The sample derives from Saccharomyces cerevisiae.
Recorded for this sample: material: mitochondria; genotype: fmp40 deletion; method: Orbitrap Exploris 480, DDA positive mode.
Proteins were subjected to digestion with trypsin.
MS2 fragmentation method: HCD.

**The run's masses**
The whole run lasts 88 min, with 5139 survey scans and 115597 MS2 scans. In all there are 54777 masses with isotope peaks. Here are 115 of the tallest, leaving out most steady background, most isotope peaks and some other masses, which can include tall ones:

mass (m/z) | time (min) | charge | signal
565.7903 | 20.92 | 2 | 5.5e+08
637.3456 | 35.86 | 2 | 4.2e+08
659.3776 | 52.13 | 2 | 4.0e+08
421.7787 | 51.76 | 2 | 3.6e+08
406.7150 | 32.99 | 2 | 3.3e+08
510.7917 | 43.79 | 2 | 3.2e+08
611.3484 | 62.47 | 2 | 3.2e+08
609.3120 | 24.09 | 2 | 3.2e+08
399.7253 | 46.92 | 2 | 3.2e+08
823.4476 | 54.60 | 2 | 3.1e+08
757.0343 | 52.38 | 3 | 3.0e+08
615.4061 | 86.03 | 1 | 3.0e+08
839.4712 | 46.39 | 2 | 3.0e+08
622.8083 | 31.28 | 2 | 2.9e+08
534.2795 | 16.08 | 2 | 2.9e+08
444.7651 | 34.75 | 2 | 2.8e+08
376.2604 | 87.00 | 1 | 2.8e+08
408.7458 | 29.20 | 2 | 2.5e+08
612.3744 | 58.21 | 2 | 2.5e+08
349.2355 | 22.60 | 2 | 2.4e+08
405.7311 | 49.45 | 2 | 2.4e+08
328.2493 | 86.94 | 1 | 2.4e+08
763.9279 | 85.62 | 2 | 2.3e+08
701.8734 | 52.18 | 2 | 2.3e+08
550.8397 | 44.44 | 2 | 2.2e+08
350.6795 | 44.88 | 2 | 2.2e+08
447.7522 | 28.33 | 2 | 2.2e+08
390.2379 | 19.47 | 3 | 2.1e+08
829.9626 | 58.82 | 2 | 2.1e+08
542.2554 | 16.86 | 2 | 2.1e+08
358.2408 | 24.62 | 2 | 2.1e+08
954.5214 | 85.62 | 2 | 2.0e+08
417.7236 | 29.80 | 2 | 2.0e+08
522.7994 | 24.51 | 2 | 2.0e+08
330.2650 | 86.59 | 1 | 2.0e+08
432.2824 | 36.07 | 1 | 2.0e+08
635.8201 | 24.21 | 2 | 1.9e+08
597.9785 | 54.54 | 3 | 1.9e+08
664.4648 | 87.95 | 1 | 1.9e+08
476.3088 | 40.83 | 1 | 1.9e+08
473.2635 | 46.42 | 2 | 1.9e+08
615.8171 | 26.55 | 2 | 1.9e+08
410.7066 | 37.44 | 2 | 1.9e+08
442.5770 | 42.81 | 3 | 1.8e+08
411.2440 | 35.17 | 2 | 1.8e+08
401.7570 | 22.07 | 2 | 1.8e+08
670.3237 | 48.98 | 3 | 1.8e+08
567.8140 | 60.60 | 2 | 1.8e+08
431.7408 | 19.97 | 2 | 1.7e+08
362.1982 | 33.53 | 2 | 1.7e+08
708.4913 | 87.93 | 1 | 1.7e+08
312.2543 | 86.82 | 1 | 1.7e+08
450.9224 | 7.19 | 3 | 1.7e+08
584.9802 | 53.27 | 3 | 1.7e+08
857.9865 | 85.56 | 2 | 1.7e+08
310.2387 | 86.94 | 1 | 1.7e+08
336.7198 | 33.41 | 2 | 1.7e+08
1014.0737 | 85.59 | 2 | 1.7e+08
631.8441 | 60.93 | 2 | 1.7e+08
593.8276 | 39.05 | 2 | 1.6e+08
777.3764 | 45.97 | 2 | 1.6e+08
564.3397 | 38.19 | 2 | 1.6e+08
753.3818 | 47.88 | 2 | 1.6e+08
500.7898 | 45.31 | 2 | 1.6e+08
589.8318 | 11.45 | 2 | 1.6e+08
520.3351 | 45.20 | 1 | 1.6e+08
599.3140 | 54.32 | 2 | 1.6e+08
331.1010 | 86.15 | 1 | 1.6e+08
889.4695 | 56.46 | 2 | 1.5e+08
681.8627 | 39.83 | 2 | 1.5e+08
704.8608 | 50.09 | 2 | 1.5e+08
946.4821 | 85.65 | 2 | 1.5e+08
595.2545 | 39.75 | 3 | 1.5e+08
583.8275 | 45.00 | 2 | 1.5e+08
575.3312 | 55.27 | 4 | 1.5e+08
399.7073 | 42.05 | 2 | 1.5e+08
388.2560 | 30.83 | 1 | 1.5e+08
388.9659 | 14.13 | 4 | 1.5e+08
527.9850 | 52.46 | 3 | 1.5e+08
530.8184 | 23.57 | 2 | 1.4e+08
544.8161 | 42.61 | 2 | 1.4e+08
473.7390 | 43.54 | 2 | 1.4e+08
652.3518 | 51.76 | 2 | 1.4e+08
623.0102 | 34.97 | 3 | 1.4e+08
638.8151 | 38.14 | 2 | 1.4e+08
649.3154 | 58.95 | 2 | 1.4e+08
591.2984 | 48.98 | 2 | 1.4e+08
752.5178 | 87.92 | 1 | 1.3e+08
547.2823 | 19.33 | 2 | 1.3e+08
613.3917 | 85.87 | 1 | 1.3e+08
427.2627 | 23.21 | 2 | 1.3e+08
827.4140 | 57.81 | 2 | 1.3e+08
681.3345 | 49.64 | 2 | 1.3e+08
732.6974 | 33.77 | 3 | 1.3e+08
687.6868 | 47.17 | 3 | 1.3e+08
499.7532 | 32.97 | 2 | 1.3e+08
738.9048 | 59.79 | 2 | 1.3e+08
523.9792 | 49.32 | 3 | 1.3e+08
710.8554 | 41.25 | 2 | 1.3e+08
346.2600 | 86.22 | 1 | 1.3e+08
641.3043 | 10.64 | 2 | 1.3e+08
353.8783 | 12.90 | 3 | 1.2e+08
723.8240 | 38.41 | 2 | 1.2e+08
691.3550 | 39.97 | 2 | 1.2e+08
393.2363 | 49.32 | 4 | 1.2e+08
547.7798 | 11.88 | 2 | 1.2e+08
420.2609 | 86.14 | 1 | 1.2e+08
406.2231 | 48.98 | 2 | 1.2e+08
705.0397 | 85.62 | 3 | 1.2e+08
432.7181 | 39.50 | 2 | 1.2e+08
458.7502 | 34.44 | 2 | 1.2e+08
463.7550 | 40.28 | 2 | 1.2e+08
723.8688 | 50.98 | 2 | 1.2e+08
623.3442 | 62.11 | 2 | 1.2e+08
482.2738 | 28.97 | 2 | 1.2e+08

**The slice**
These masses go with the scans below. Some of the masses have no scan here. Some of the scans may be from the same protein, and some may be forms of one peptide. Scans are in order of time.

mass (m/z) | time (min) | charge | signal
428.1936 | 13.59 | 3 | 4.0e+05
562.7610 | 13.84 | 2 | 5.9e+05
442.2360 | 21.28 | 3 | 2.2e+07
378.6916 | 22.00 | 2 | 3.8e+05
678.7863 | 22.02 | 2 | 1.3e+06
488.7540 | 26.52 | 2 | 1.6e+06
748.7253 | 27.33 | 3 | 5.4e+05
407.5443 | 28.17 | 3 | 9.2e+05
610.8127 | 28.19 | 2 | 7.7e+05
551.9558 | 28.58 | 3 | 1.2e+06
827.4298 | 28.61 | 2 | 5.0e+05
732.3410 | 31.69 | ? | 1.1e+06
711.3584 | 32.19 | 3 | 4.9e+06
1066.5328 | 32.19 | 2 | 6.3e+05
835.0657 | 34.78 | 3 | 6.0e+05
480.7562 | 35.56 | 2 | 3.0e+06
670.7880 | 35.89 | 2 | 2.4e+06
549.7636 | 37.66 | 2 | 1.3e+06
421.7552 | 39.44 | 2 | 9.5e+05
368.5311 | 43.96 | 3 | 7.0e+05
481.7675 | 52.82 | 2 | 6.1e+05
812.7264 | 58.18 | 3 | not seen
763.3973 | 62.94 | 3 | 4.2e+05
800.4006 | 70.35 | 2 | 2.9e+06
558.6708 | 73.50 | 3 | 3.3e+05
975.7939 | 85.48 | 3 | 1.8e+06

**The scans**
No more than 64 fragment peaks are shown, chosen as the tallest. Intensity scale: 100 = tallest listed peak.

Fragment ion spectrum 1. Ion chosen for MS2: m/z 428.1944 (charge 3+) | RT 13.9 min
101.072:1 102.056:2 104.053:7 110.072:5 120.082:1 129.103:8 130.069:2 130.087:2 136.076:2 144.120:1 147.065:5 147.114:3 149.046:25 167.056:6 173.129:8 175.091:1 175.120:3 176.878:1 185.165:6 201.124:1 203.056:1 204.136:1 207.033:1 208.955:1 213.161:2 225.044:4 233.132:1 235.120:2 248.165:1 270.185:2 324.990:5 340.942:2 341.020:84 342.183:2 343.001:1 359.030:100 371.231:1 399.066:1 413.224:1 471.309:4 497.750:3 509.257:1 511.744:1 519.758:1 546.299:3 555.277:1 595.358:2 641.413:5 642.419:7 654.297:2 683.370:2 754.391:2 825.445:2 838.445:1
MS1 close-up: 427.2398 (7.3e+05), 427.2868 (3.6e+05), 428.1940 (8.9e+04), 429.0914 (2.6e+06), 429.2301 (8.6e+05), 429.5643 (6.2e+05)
What each peak is: nothing assigned
Match: none found

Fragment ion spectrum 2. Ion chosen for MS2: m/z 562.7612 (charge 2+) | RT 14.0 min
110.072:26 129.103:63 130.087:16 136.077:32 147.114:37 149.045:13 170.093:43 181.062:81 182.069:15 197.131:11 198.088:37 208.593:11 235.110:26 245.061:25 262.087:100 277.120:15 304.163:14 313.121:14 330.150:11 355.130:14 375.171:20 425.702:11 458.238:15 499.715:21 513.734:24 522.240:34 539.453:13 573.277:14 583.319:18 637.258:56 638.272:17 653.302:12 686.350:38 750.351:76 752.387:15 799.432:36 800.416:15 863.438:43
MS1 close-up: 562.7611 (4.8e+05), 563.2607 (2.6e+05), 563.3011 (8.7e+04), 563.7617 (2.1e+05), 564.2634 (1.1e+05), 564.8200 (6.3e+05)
What each peak is: 147.114 (y1 +K), 522.240 (y4 +M[Oxidation]NN), 637.258 (y5 +D), 750.351 (y6 +L), 863.438 (y7 +L), 262.087 (b2 +NM[Oxidation]), 375.171 (b3 +L), 129.103 (y1-H2O), 130.087 (y1-NH3), 458.238 (y4-CH4SO), 686.350 (y6-CH4SO), 799.432 (y7-CH4SO), 198.088 (b2-CH4SO), 245.061 (b2-NH3)
Match: NM[Oxidation]LLDM[Oxidation]NNK
Confidence: confident, 99%
Protein: Small ribosomal subunit protein uS3m (VAR1, P02381)

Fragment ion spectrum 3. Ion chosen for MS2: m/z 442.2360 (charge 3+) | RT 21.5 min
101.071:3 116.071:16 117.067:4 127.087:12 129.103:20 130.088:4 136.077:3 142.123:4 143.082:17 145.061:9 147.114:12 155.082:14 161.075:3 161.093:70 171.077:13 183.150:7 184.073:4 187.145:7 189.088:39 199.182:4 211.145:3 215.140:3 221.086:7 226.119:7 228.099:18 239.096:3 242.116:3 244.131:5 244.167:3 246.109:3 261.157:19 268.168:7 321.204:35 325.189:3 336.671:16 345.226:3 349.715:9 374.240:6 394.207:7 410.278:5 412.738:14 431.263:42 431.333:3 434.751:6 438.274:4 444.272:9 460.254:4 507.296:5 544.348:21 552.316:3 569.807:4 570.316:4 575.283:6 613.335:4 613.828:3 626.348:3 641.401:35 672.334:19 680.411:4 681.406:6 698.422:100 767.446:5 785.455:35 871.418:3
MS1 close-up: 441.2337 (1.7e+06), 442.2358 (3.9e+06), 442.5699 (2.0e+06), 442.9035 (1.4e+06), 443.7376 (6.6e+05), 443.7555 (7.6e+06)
What each peak is: nothing assigned
Match: not identified

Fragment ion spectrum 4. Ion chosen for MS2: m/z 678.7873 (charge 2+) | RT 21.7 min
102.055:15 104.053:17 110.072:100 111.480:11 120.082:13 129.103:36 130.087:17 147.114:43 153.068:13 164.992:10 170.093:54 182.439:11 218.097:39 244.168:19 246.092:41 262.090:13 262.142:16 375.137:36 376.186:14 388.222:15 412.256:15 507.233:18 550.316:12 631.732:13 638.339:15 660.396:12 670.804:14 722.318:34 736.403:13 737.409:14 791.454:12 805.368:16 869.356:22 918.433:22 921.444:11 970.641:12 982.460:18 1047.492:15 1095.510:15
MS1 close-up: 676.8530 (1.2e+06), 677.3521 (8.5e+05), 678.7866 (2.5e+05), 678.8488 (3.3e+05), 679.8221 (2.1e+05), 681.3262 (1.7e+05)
What each peak is: 147.114 (y1 +K), 262.142 (y2 +D), 376.186 (y3 +N), 722.318 (y6 +NTM), 869.356 (y7 +M[Oxidation]), 246.092 (b2 +NM), 375.137 (b3 +E), 129.103 (y1-H2O), 130.087 (y1-NH3), 1047.492 (y9-CH4SO), 218.097 (a2), 102.055 (immonium E), 104.053 (immonium M)
Match: NMEIM[Oxidation]NTMNDK
Confidence: confident, 99%
Protein: Small ribosomal subunit protein uS3m (VAR1, P02381)

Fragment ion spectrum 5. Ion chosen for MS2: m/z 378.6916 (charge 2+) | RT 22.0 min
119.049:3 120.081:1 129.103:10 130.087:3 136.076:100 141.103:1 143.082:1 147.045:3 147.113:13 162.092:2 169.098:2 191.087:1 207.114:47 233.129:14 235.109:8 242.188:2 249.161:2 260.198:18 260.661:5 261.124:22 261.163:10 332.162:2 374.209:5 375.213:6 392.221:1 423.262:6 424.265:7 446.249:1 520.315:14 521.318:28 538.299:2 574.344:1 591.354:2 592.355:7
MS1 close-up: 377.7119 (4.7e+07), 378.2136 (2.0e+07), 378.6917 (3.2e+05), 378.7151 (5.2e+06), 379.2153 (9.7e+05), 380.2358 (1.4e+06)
What each peak is: nothing assigned
Match: no confident match

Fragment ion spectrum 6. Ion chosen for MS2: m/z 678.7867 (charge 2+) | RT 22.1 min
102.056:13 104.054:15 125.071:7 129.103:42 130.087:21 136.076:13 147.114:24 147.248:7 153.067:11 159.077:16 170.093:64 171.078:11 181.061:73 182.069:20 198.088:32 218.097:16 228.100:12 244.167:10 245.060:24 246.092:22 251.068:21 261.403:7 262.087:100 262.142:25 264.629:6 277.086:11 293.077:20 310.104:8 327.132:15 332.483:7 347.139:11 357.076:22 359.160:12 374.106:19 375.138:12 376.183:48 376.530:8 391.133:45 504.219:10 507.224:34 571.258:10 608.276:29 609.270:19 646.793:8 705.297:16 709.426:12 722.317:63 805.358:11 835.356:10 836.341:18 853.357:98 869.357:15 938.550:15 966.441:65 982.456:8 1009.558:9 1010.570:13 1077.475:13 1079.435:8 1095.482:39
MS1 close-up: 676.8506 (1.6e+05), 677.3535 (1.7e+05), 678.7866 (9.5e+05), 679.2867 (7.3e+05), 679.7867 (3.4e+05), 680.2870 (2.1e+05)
Same precursor as scan 4 and at about the same time. A modification may sit on another residue here, which would move the fragments between the two sites. Shared peaks include that scan's y1, y2, y3 and y6.
What each peak is: 147.114 (y1 +K), 262.142 (y2 +D), 376.183 (y3 +N), 507.224 (y4 +M), 608.276 (y5 +T), 722.317 (y6 +N), 853.357 (y7 +M), 966.441 (y8 +I), 1095.482 (y9 +E), 262.087 (b2 +NM[Oxidation]), 391.133 (b3 +E), 504.219 (b4 +I), 129.103 (y1-H2O), 130.087 (y1-NH3), 359.160 (y3-NH3), 705.297 (y6-NH3), 835.356 (y7-H2O), 836.341 (y7-NH3), 1077.475 (y9-H2O), 198.088 (b2-CH4SO), 245.060 (b2-NH3), 327.132 (b3-CH4SO), 374.106 (b3-NH3), 571.258 (b5-CH4SO), 218.097 (int. MN-CO), 246.092 (int. MN), 277.086 (int. M[Oxidation]E), 347.139 (int. MNT), 102.056 (immonium E), 104.054 (immonium M)
Match: NM[Oxidation]EIMNTMNDK
Confidence: confident, 99%
Protein: Small ribosomal subunit protein uS3m (VAR1, P02381)

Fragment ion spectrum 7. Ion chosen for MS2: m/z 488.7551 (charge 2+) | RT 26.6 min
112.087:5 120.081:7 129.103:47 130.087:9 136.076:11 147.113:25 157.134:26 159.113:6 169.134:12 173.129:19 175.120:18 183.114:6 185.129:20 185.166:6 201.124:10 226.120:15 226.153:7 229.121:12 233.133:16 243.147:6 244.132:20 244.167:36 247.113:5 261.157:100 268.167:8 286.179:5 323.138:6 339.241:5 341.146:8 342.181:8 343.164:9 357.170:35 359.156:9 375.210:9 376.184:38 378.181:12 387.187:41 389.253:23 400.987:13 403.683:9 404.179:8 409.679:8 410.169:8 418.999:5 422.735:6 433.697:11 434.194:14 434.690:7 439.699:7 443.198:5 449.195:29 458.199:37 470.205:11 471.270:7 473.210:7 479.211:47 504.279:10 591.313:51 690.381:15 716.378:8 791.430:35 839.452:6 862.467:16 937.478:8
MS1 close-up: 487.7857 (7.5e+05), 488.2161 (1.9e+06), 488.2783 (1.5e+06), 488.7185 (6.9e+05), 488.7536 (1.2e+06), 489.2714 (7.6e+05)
What each peak is: 147.113 (y1 +K), 244.167 (y2 +P), 375.210 (y3 +M), 716.378 (y6 +NNI), 129.103 (y1-H2O), 130.087 (y1-NH3), 226.153 (y2-H2O), 471.270 (y4-NH3), 233.133 (a2)
Match: M[Oxidation]LNNIMPK
Confidence: likely, 80%
Close rivals: MLNNIM[Oxidation]PK (unlikely, 5%)
Protein: Small ribosomal subunit protein uS3m (VAR1, P02381)

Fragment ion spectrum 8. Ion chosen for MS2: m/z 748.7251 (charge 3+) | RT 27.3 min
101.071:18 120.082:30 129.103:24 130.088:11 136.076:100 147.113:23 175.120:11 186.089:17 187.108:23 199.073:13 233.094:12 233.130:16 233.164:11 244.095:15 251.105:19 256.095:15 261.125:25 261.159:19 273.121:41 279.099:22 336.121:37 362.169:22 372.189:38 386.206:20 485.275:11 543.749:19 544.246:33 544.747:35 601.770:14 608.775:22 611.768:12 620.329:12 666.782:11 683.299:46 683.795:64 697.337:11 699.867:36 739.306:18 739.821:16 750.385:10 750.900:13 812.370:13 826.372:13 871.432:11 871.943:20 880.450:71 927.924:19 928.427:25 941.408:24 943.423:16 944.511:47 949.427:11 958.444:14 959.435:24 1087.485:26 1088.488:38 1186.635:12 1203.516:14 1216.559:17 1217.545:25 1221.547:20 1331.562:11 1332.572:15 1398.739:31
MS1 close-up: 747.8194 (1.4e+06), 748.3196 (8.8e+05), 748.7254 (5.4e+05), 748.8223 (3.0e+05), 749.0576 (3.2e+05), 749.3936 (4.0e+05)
What each peak is: 147.113 (y1 +K), 620.329 (y6), 944.511 (y9 +PVQ), 1186.635 (y11 +NK), 1398.739 (y13 +PD), 699.867 (y13^2), 750.385 (y14^2 +T), 880.450 (y16^2 +PY), 187.108 (b2 +VS), 372.189 (b4 +GQ), 485.275 (b5 +I), 129.103 (y1-H2O), 130.088 (y1-NH3), 871.432 (y16-H2O^2), 871.943 (y16-NH3^2), 273.121 (int. SGQ), 386.206 (int. SGQI), 101.071 (immonium Q), 136.076 (immonium Y)
Match: VSGQIPYTPDNKPVQGSISEK
Confidence: probable, 90%
Protein: Protein MMF1, mitochondrial (MMF1, P40185)

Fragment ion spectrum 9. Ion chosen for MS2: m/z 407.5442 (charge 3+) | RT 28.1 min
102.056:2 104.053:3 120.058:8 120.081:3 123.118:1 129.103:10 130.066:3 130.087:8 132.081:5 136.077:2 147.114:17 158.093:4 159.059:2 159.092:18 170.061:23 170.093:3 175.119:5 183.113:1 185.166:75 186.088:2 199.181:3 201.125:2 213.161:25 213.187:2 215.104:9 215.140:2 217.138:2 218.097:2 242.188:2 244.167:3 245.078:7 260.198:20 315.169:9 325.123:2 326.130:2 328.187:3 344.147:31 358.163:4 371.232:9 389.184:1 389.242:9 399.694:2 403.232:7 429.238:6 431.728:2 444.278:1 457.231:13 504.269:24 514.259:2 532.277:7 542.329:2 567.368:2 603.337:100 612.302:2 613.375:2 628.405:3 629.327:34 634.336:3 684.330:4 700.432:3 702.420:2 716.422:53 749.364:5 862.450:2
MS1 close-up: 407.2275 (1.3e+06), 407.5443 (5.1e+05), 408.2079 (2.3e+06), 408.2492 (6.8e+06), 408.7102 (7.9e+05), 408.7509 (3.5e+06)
What each peak is: 147.114 (y1 +K), 634.336 (y5), 749.364 (y6 +D), 862.450 (y7 +L), 431.728 (y7^2), 129.103 (y1-H2O), 130.087 (y1-NH3), 218.097 (a2), 104.053 (immonium M)
Match: NMLLDMNNKK
Confidence: probable, 90%
Protein: Small ribosomal subunit protein uS3m (VAR1, P02381)

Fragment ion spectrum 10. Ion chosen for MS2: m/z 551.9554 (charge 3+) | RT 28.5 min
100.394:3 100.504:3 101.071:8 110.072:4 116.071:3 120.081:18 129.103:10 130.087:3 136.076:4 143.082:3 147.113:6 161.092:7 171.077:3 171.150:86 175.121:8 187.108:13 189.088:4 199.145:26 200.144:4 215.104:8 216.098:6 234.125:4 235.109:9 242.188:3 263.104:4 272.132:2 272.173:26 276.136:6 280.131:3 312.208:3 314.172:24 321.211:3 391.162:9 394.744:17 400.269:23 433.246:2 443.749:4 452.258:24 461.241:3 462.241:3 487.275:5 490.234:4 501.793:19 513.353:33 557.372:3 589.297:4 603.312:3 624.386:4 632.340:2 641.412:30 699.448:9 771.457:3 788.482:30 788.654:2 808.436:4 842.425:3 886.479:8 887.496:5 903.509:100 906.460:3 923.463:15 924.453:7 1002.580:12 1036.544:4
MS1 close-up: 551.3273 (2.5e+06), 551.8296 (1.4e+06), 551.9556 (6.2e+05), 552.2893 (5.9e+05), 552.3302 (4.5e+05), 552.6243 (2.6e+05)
What each peak is: 147.113 (y1 +K), 808.436 (y7), 923.463 (y8 +N[Deamidated]), 1036.544 (y9 +L), 632.340 (y11^2 +NL), 189.088 (b2 +TS), 129.103 (y1-H2O), 130.087 (y1-NH3), 171.077 (b2-H2O), 161.092 (a2), 120.081 (immonium F)
Match: TSTTNLLN[Deamidated]GTFNNKK
Confidence: probable, 90%
Protein: Small ribosomal subunit protein uS3m (VAR1, P02381)

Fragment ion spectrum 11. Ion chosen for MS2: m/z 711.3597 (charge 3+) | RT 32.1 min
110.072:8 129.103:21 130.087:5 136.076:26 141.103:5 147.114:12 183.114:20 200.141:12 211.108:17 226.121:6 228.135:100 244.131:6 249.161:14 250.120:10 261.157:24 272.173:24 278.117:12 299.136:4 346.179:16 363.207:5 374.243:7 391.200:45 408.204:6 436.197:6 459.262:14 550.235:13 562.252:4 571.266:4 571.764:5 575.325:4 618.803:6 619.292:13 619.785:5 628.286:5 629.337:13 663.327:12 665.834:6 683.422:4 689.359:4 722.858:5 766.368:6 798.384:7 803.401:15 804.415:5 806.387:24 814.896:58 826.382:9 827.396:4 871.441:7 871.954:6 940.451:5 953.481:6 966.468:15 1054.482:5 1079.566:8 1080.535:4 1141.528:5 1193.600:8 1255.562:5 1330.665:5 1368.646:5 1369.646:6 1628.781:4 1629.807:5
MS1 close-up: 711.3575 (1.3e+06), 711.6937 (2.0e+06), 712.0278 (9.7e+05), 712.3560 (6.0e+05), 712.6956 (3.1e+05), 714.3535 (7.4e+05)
What each peak is: 147.114 (y1 +K), 261.157 (y2 +N), 374.243 (y3 +I), 575.325 (y5 +SN), 689.359 (y6 +N), 803.401 (y7 +N), 966.468 (y8 +Y), 1079.566 (y9 +L), 1193.600 (y10 +N), 1330.665 (y11 +H), 665.834 (y11^2), 722.858 (y12^2 +N), 766.368 (y13^2 +S), 1628.781 (y14 +P), 814.896 (y14^2), 871.441 (y15^2 +I), 228.135 (b2 +LN), 391.200 (b3 +Y), 129.103 (y1-H2O), 130.087 (y1-NH3), 244.131 (y2-NH3), 806.387 (y14-NH3^2), 211.108 (b2-NH3), 200.141 (a2), 363.207 (a3), 250.120 (int. NY-CO), 278.117 (int. NY), 299.136 (int. PSN), 436.197 (int. PSNH), 663.327 (int. PSNHNL), 110.072 (immonium H), 136.076 (immonium Y)
Match: LNYIPSNHNLYNNSNINK
Confidence: confident, 99%
Protein: Small ribosomal subunit protein uS3m (VAR1, P02381)

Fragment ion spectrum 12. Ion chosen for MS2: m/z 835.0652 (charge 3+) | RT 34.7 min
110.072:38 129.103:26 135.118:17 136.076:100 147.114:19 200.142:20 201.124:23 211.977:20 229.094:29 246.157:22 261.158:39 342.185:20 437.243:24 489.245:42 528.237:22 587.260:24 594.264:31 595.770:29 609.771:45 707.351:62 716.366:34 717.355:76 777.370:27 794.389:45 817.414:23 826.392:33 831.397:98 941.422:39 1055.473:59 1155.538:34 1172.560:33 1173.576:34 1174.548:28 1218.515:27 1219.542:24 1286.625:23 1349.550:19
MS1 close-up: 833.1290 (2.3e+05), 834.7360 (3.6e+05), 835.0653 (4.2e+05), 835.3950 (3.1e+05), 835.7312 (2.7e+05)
What each peak is: 147.114 (y1 +K), 261.158 (y2 +N), 489.245 (y4 +NN), 717.355 (y6 +N[Deamidated]I), 831.397 (y7 +N), 1172.560 (y10 +NNI), 594.264 (b5), 707.351 (b6 +I), 794.389 (b7 +S), 941.422 (b8 +M[Oxidation]), 1055.473 (b9 +N), 528.237 (b9^2), 1218.515 (b10 +Y), 609.771 (b10^2), 129.103 (y1-H2O), 1155.538 (y10-NH3), 716.366 (y12-NH3^2), 777.370 (b7-NH3), 200.142 (a2), 201.124 (int. IS), 229.094 (int. NN), 110.072 (immonium H), 136.076 (immonium Y)
Match: LNDHNISM[Oxidation]NYINNINN[Deamidated]INNNK
Confidence: possible, 50%
Close rivals: LNDHNISM[Oxidation]NYINNIN[Deamidated]NINNNK (possible, 40%)
Protein: Small ribosomal subunit protein uS3m (VAR1, P02381)

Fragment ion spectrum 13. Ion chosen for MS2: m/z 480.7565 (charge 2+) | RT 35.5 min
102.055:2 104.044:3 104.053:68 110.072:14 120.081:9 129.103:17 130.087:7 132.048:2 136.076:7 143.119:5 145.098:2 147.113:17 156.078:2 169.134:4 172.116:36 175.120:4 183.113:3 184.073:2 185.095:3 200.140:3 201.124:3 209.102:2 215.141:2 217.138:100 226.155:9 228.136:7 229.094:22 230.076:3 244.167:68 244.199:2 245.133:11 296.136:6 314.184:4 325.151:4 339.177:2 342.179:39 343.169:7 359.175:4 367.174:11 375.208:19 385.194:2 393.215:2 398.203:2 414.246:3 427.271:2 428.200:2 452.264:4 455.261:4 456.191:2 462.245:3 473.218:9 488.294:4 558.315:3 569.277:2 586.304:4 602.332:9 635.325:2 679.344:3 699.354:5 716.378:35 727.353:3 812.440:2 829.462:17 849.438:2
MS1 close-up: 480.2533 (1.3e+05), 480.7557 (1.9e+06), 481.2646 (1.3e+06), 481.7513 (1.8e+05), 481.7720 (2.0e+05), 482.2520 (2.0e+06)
What each peak is: 147.113 (y1 +K), 244.167 (y2 +P), 375.208 (y3 +M), 488.294 (y4 +I), 602.332 (y5 +N), 716.378 (y6 +N), 829.462 (y7 +L), 245.133 (b2 +ML), 359.175 (b3 +N), 473.218 (b4 +N), 586.304 (b5 +I), 129.103 (y1-H2O), 130.087 (y1-NH3), 226.155 (y2-H2O), 699.354 (y6-NH3), 812.440 (y7-NH3), 456.191 (b4-NH3), 569.277 (b5-NH3), 217.138 (a2), 200.140 (int. LN-CO), 228.136 (int. LN), 229.094 (int. NN), 342.179 (int. LNN), 455.261 (int. LNNI), 104.053 (immonium M)
Match: MLNNIMPK
Confidence: confident, 99%
Protein: Small ribosomal subunit protein uS3m (VAR1, P02381)

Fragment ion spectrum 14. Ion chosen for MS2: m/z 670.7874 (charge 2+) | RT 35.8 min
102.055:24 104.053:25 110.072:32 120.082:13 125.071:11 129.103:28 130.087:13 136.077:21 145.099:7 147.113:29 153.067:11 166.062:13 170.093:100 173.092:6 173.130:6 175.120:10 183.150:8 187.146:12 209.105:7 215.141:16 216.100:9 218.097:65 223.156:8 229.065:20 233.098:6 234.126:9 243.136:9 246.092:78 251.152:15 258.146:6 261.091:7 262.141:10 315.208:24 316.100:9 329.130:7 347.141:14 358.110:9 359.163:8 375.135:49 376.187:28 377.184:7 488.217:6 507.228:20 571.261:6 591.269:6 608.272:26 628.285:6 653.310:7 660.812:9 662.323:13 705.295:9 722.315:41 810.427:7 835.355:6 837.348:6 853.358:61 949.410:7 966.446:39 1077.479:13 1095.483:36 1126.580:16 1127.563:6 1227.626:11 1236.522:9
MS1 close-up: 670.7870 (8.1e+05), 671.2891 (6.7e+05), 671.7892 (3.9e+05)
Compared with scan 6, the neutral mass is about 16.00 Da lighter. Recurring here: that scan's y2, y3, y4, y5, y6, y7, y8 and y9. Shifted by that mass: scan 6's b2 to 246.092, b3 to 375.135, b4 to 488.217.
What each peak is: 147.113 (y1 +K), 262.141 (y2 +D), 376.187 (y3 +N), 507.228 (y4 +M), 608.272 (y5 +T), 722.315 (y6 +N), 853.358 (y7 +M), 966.446 (y8 +I), 1095.483 (y9 +E), 246.092 (b2 +NM), 375.135 (b3 +E), 488.217 (b4 +I), 129.103 (y1-H2O), 130.087 (y1-NH3), 359.163 (y3-NH3), 705.295 (y6-NH3), 835.355 (y7-H2O), 949.410 (y8-NH3), 1077.479 (y9-H2O), 229.065 (b2-NH3), 358.110 (b3-NH3), 218.097 (a2), 347.141 (a3), 215.141 (int. EI-CO), 216.100 (int. NT), 233.098 (int. TM), 243.136 (int. EI), 261.091 (int. ME), 102.055 (immonium E), 104.053 (immonium M)
Match: NMEIMNTMNDK
Confidence: confident, 99%
Protein: Small ribosomal subunit protein uS3m (VAR1, P02381)

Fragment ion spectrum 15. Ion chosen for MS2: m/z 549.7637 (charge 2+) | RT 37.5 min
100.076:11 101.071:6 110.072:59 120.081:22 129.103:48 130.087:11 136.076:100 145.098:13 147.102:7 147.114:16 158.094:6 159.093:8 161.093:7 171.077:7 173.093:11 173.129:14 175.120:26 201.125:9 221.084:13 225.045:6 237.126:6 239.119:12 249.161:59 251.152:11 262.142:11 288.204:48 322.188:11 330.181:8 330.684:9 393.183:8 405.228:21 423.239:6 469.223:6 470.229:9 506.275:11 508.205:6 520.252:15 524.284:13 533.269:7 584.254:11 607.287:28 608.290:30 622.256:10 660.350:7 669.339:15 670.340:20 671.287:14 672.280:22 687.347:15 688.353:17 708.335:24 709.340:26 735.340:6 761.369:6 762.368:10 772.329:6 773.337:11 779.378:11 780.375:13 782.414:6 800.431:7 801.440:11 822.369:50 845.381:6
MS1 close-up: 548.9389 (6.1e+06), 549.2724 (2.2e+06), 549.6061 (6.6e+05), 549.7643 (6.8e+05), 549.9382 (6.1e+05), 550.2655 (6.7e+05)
What each peak is: 147.114 (y1 +K), 262.142 (y2 +D), 393.183 (y3 +M), 508.205 (y4 +D), 622.256 (y5 +N), 735.340 (y6 +L), 822.369 (y7 +S), 129.103 (y1-H2O), 130.087 (y1-NH3), 249.161 (a2), 136.076 (immonium Y)
Match: YISLNDMDK
Confidence: confident, 99%
Protein: Small ribosomal subunit protein uS3m (VAR1, P02381)
Probable co-eluting peptide: ATIHTYLATSDM[Oxidation]FR (3+, m/z 548.27): 173.093 (b2), 175.120 (y1), 322.188 (y2), 423.239 (b4), 469.223 (y3), 524.284 (b5), 584.254 (y4), 671.287 (y5), 687.347 (b6), 772.329 (y6), 800.431 (b7)

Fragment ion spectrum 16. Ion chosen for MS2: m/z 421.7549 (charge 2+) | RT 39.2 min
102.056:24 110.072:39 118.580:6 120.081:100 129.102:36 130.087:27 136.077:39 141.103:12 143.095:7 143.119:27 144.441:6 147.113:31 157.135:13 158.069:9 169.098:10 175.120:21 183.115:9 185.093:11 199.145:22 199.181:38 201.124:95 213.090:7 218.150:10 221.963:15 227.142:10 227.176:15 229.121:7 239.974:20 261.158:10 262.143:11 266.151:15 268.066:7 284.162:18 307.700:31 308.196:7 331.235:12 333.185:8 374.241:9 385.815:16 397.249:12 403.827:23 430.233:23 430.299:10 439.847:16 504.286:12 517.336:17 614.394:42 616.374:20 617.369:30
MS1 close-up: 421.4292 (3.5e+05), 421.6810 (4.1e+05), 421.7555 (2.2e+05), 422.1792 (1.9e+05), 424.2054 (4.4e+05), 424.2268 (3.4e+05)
What each peak is: 147.113 (y1 +K), 218.150 (y2 +A), 331.235 (y3 +L), 430.299 (y4 +V), 517.336 (y5 +S), 614.394 (y6 +P), 307.700 (y6^2), 229.121 (b2 +DL), 129.102 (y1-H2O), 130.087 (y1-NH3), 201.124 (a2), 266.151 (int. PSV-H2O), 284.162 (int. PSV), 397.249 (int. LPSV)
Match: DLPSVLAK
Confidence: confident, 99%
Protein: Required for respiratory growth protein 1, mitochondrial (RRG1, Q12167)

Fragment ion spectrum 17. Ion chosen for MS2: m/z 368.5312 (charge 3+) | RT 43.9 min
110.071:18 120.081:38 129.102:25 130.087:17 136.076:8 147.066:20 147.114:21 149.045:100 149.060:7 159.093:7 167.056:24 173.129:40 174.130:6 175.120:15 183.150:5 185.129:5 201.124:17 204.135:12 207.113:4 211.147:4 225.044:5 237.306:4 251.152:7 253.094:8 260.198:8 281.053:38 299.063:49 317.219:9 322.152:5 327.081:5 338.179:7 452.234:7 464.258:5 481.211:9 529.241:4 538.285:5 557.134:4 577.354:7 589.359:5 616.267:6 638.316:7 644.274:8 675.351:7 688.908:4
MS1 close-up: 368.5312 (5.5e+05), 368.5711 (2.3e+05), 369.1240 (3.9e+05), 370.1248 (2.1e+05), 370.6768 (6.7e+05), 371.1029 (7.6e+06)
What each peak is: 147.114 (y1 +K), 260.198 (y2 +I), 538.285 (y4 +DY), 675.351 (y5 +H), 338.179 (y5^2), 452.234 (y7^2 +DL), 201.124 (b2 +SL), 129.102 (y1-H2O), 130.087 (y1-NH3), 173.129 (a2), 529.241 (int. LHDY), 110.071 (immonium H), 136.076 (immonium Y), 174.130 (a2 13C)
Match: SLDLHDYIK
Confidence: confident, 99%
Protein: Amino-acid acetyltransferase, mitochondrial (ARG2, P40360)

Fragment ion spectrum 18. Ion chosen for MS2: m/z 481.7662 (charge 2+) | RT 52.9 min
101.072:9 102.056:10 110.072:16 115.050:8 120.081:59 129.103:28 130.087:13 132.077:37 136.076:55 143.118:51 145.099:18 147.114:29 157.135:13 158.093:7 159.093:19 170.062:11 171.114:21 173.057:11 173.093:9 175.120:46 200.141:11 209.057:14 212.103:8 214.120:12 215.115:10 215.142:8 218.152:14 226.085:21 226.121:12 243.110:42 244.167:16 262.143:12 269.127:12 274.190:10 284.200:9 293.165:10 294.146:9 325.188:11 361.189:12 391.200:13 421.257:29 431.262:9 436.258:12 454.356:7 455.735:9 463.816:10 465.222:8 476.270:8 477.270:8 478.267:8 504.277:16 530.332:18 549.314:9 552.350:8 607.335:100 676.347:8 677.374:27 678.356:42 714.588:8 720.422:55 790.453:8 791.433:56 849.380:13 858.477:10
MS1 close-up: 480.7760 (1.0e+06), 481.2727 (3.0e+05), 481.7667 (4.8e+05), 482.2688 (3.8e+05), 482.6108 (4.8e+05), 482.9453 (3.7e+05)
What each peak is: 175.120 (y1 +R), 274.190 (y2 +V), 421.257 (y3 +F), 607.335 (y4 +W), 720.422 (y5 +I), 243.110 (b2 +NQ), 158.093 (y1-NH3), 226.085 (b2-NH3), 215.115 (a2), 101.072 (immonium Q), 120.081 (immonium F), 159.093 (immonium W)
Match: NQIWFVR
Confidence: confident, 99%
Protein: Required for respiratory growth protein 1, mitochondrial (RRG1, Q12167)

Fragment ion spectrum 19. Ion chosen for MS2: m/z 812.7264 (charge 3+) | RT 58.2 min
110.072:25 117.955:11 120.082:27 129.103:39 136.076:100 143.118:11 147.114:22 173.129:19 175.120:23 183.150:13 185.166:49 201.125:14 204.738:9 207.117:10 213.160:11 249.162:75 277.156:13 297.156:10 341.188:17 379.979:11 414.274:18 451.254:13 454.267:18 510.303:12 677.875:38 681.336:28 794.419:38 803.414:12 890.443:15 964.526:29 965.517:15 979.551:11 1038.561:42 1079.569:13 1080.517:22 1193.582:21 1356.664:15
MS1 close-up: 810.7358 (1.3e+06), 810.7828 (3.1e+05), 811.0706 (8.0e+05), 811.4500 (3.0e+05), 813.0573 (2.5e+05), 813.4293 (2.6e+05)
What each peak is: 175.120 (y1 +R), 681.336 (y5), 794.419 (y6 +L), 964.526 (y8 +GI), 1356.664 (y11 +YNN[Deamidated]), 277.156 (b2 +YI), 1080.517 (b9), 249.162 (a2), 173.129 (int. IS-CO), 201.125 (int. IS), 136.076 (immonium Y)
Match: YISLNDMDKYNN[Deamidated]GILTNYQR
Confidence: probable, 85%
Protein: Small ribosomal subunit protein uS3m (VAR1, P02381)

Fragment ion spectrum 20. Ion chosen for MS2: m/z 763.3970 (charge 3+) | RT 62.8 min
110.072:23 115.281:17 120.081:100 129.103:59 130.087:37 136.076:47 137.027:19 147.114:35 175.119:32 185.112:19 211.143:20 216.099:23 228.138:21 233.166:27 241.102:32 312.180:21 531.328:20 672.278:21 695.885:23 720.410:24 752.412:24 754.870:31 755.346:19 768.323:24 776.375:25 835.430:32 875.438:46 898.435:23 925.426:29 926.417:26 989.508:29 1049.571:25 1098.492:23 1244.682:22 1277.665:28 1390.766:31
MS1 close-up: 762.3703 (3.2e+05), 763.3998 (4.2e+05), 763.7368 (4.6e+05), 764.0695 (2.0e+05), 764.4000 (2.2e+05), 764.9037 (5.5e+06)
What each peak is: 147.114 (y1 +K), 720.410 (y6), 835.430 (y7 +D), 1049.571 (y9 +TL), 1277.665 (y11 +NN), 1390.766 (y12 +I), 695.885 (y12^2), 752.412 (y13^2 +I), 216.099 (b2 +TN), 672.278 (b6), 898.435 (b8 +II), 129.103 (y1-H2O), 130.087 (y1-NH3), 768.323 (b7-NH3)
Match: TNNNNNIIINNTLDSLMNKK
Confidence: probable, 90%
Protein: Small ribosomal subunit protein uS3m (VAR1, P02381)

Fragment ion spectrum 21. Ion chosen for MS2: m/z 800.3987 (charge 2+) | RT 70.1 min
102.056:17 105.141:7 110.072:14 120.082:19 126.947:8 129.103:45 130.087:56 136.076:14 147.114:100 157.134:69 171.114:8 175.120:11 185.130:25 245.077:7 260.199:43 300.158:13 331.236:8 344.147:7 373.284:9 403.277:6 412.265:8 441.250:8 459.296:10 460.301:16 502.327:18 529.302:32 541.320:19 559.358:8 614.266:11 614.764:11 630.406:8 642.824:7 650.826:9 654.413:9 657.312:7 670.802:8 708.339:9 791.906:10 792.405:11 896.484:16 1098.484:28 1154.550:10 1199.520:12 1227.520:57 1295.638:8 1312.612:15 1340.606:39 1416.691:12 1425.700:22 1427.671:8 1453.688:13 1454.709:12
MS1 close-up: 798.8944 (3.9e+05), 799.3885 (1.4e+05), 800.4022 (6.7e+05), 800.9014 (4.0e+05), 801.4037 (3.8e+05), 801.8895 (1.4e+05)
What each peak is: 147.114 (y1 +K), 260.199 (y2 +L), 373.284 (y3 +L), 502.327 (y4 +E), 1098.484 (b10), 1227.520 (b11 +E), 1340.606 (b12 +L), 1453.688 (b13 +L), 129.103 (y1-H2O), 130.087 (y1-NH3), 1312.612 (a12), 1425.700 (a13), 102.056 (immonium E), 120.082 (immonium F), 136.076 (immonium Y)
Match: SSAEFPTNYTELLK
Confidence: likely, 80%
Protein: SAGA complex/NuA4 acetyltransferase complex subunit TRA1 (TRA1, P38811), if the peptide is right

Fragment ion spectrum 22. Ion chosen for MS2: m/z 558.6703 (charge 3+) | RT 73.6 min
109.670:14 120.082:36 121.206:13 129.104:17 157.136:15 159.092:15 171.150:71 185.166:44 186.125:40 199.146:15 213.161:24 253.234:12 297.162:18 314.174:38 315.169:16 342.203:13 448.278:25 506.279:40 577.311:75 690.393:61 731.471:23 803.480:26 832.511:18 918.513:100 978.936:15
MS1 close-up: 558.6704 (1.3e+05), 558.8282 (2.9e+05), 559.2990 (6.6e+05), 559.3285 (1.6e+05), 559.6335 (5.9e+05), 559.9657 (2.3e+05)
What each peak is: 448.278 (y4), 731.471 (y7 +GLI), 832.511 (y8 +T), 213.161 (b2 +VL), 129.104 (y1-H2O), 185.166 (a2)
Match: VLSNLAATATGLITTVK at M+1
Confidence: probable, 90%
Protein: Amino-acid acetyltransferase, mitochondrial (ARG2, P40360)

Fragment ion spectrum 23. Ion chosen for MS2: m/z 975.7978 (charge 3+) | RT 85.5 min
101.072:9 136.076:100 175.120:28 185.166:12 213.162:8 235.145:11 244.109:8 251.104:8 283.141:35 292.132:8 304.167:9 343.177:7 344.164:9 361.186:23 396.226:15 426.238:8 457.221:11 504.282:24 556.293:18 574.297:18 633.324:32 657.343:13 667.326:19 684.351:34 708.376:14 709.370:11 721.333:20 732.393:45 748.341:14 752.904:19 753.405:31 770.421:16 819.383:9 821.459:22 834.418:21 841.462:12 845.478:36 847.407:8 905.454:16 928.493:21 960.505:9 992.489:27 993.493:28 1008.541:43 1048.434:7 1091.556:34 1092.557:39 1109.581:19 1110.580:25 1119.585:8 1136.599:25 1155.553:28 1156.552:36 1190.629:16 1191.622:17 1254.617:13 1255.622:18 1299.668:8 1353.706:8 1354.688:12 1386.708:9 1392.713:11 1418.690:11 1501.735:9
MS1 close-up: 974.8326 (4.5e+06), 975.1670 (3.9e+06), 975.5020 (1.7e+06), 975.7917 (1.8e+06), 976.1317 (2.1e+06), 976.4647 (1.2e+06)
What each peak is: 175.120 (y1 +R), 1191.622 (y10), 1418.690 (y26^2), 1156.552 (b11), 101.072 (immonium Q), 136.076 (immonium Y)
Match: SPSTPIM[Oxidation]PSQNSNNSSSTSAIRPNNYR at M+2
Confidence: unlikely, 30%
Protein: Flippase kinase 1 (FPK1, P53739), if the peptide is right

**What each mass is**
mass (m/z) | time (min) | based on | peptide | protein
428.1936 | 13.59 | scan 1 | not assigned | -
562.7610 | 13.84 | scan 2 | NM[Oxidation]LLDM[Oxidation]NNK | VAR1
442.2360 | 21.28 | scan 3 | not assigned | -
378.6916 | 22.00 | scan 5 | not assigned | -
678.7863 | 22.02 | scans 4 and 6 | NM[Oxidation]EIMNTMNDK | VAR1
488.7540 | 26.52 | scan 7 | M[Oxidation]LNNIMPK (site uncertain) | VAR1
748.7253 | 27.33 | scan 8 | VSGQIPYTPDNKPVQGSISEK | MMF1
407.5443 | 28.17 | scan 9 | NMLLDMNNKK | VAR1
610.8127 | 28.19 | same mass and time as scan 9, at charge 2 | NMLLDMNNKK | VAR1
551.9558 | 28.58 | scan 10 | TSTTNLLN[Deamidated]GTFNNKK | VAR1
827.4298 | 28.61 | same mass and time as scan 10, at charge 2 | TSTTNLLN[Deamidated]GTFNNKK | VAR1
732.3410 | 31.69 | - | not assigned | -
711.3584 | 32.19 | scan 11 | LNYIPSNHNLYNNSNINK | VAR1
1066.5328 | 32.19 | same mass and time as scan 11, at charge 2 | LNYIPSNHNLYNNSNINK | VAR1
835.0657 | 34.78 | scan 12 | LNDHNISM[Oxidation]NYINNINN[Deamidated]INNNK (site uncertain) | VAR1
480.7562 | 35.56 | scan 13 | MLNNIMPK | VAR1
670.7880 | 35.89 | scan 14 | NMEIMNTMNDK | VAR1
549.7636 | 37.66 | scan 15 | YISLNDMDK | VAR1
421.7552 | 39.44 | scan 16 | DLPSVLAK | RRG1
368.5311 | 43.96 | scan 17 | SLDLHDYIK | ARG2
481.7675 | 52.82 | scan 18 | NQIWFVR | RRG1
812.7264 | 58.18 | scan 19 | YISLNDMDKYNN[Deamidated]GILTNYQR | VAR1
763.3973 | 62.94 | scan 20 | TNNNNNIIINNTLDSLMNKK | VAR1
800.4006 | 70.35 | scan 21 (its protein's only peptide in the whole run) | SSAEFPTNYTELLK (uncertain) | TRA1, if the peptide is right (rests on one peptide)
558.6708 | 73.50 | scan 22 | VLSNLAATATGLITTVK at M+1 | ARG2
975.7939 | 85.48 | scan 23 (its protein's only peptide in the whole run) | SPSTPIM[Oxidation]PSQNSNNSSSTSAIRPNNYR at M+2 (only a guess) | FPK1, if the peptide is right (rests on one peptide)

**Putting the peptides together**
- Scans 2, 4, 6, 7, 9, 10, 11, 12, 13, 14, 15, 19 and 20: 10 peptides of Small ribosomal subunit protein uS3m (VAR1, P02381). These scans cover residues 16-35, 40-49, 103-113, 223-271, 342-356 and 368-385 of its 398 residues.
- Scans 16 and 18: 2 peptides of Required for respiratory growth protein 1, mitochondrial (RRG1, Q12167). These scans cover residues 187-193 and 355-362 of its 365 residues.
- Scans 17 and 22: 2 peptides of Amino-acid acetyltransferase, mitochondrial (ARG2, P40360). These scans cover residues 272-288 and 419-427 of its 574 residues.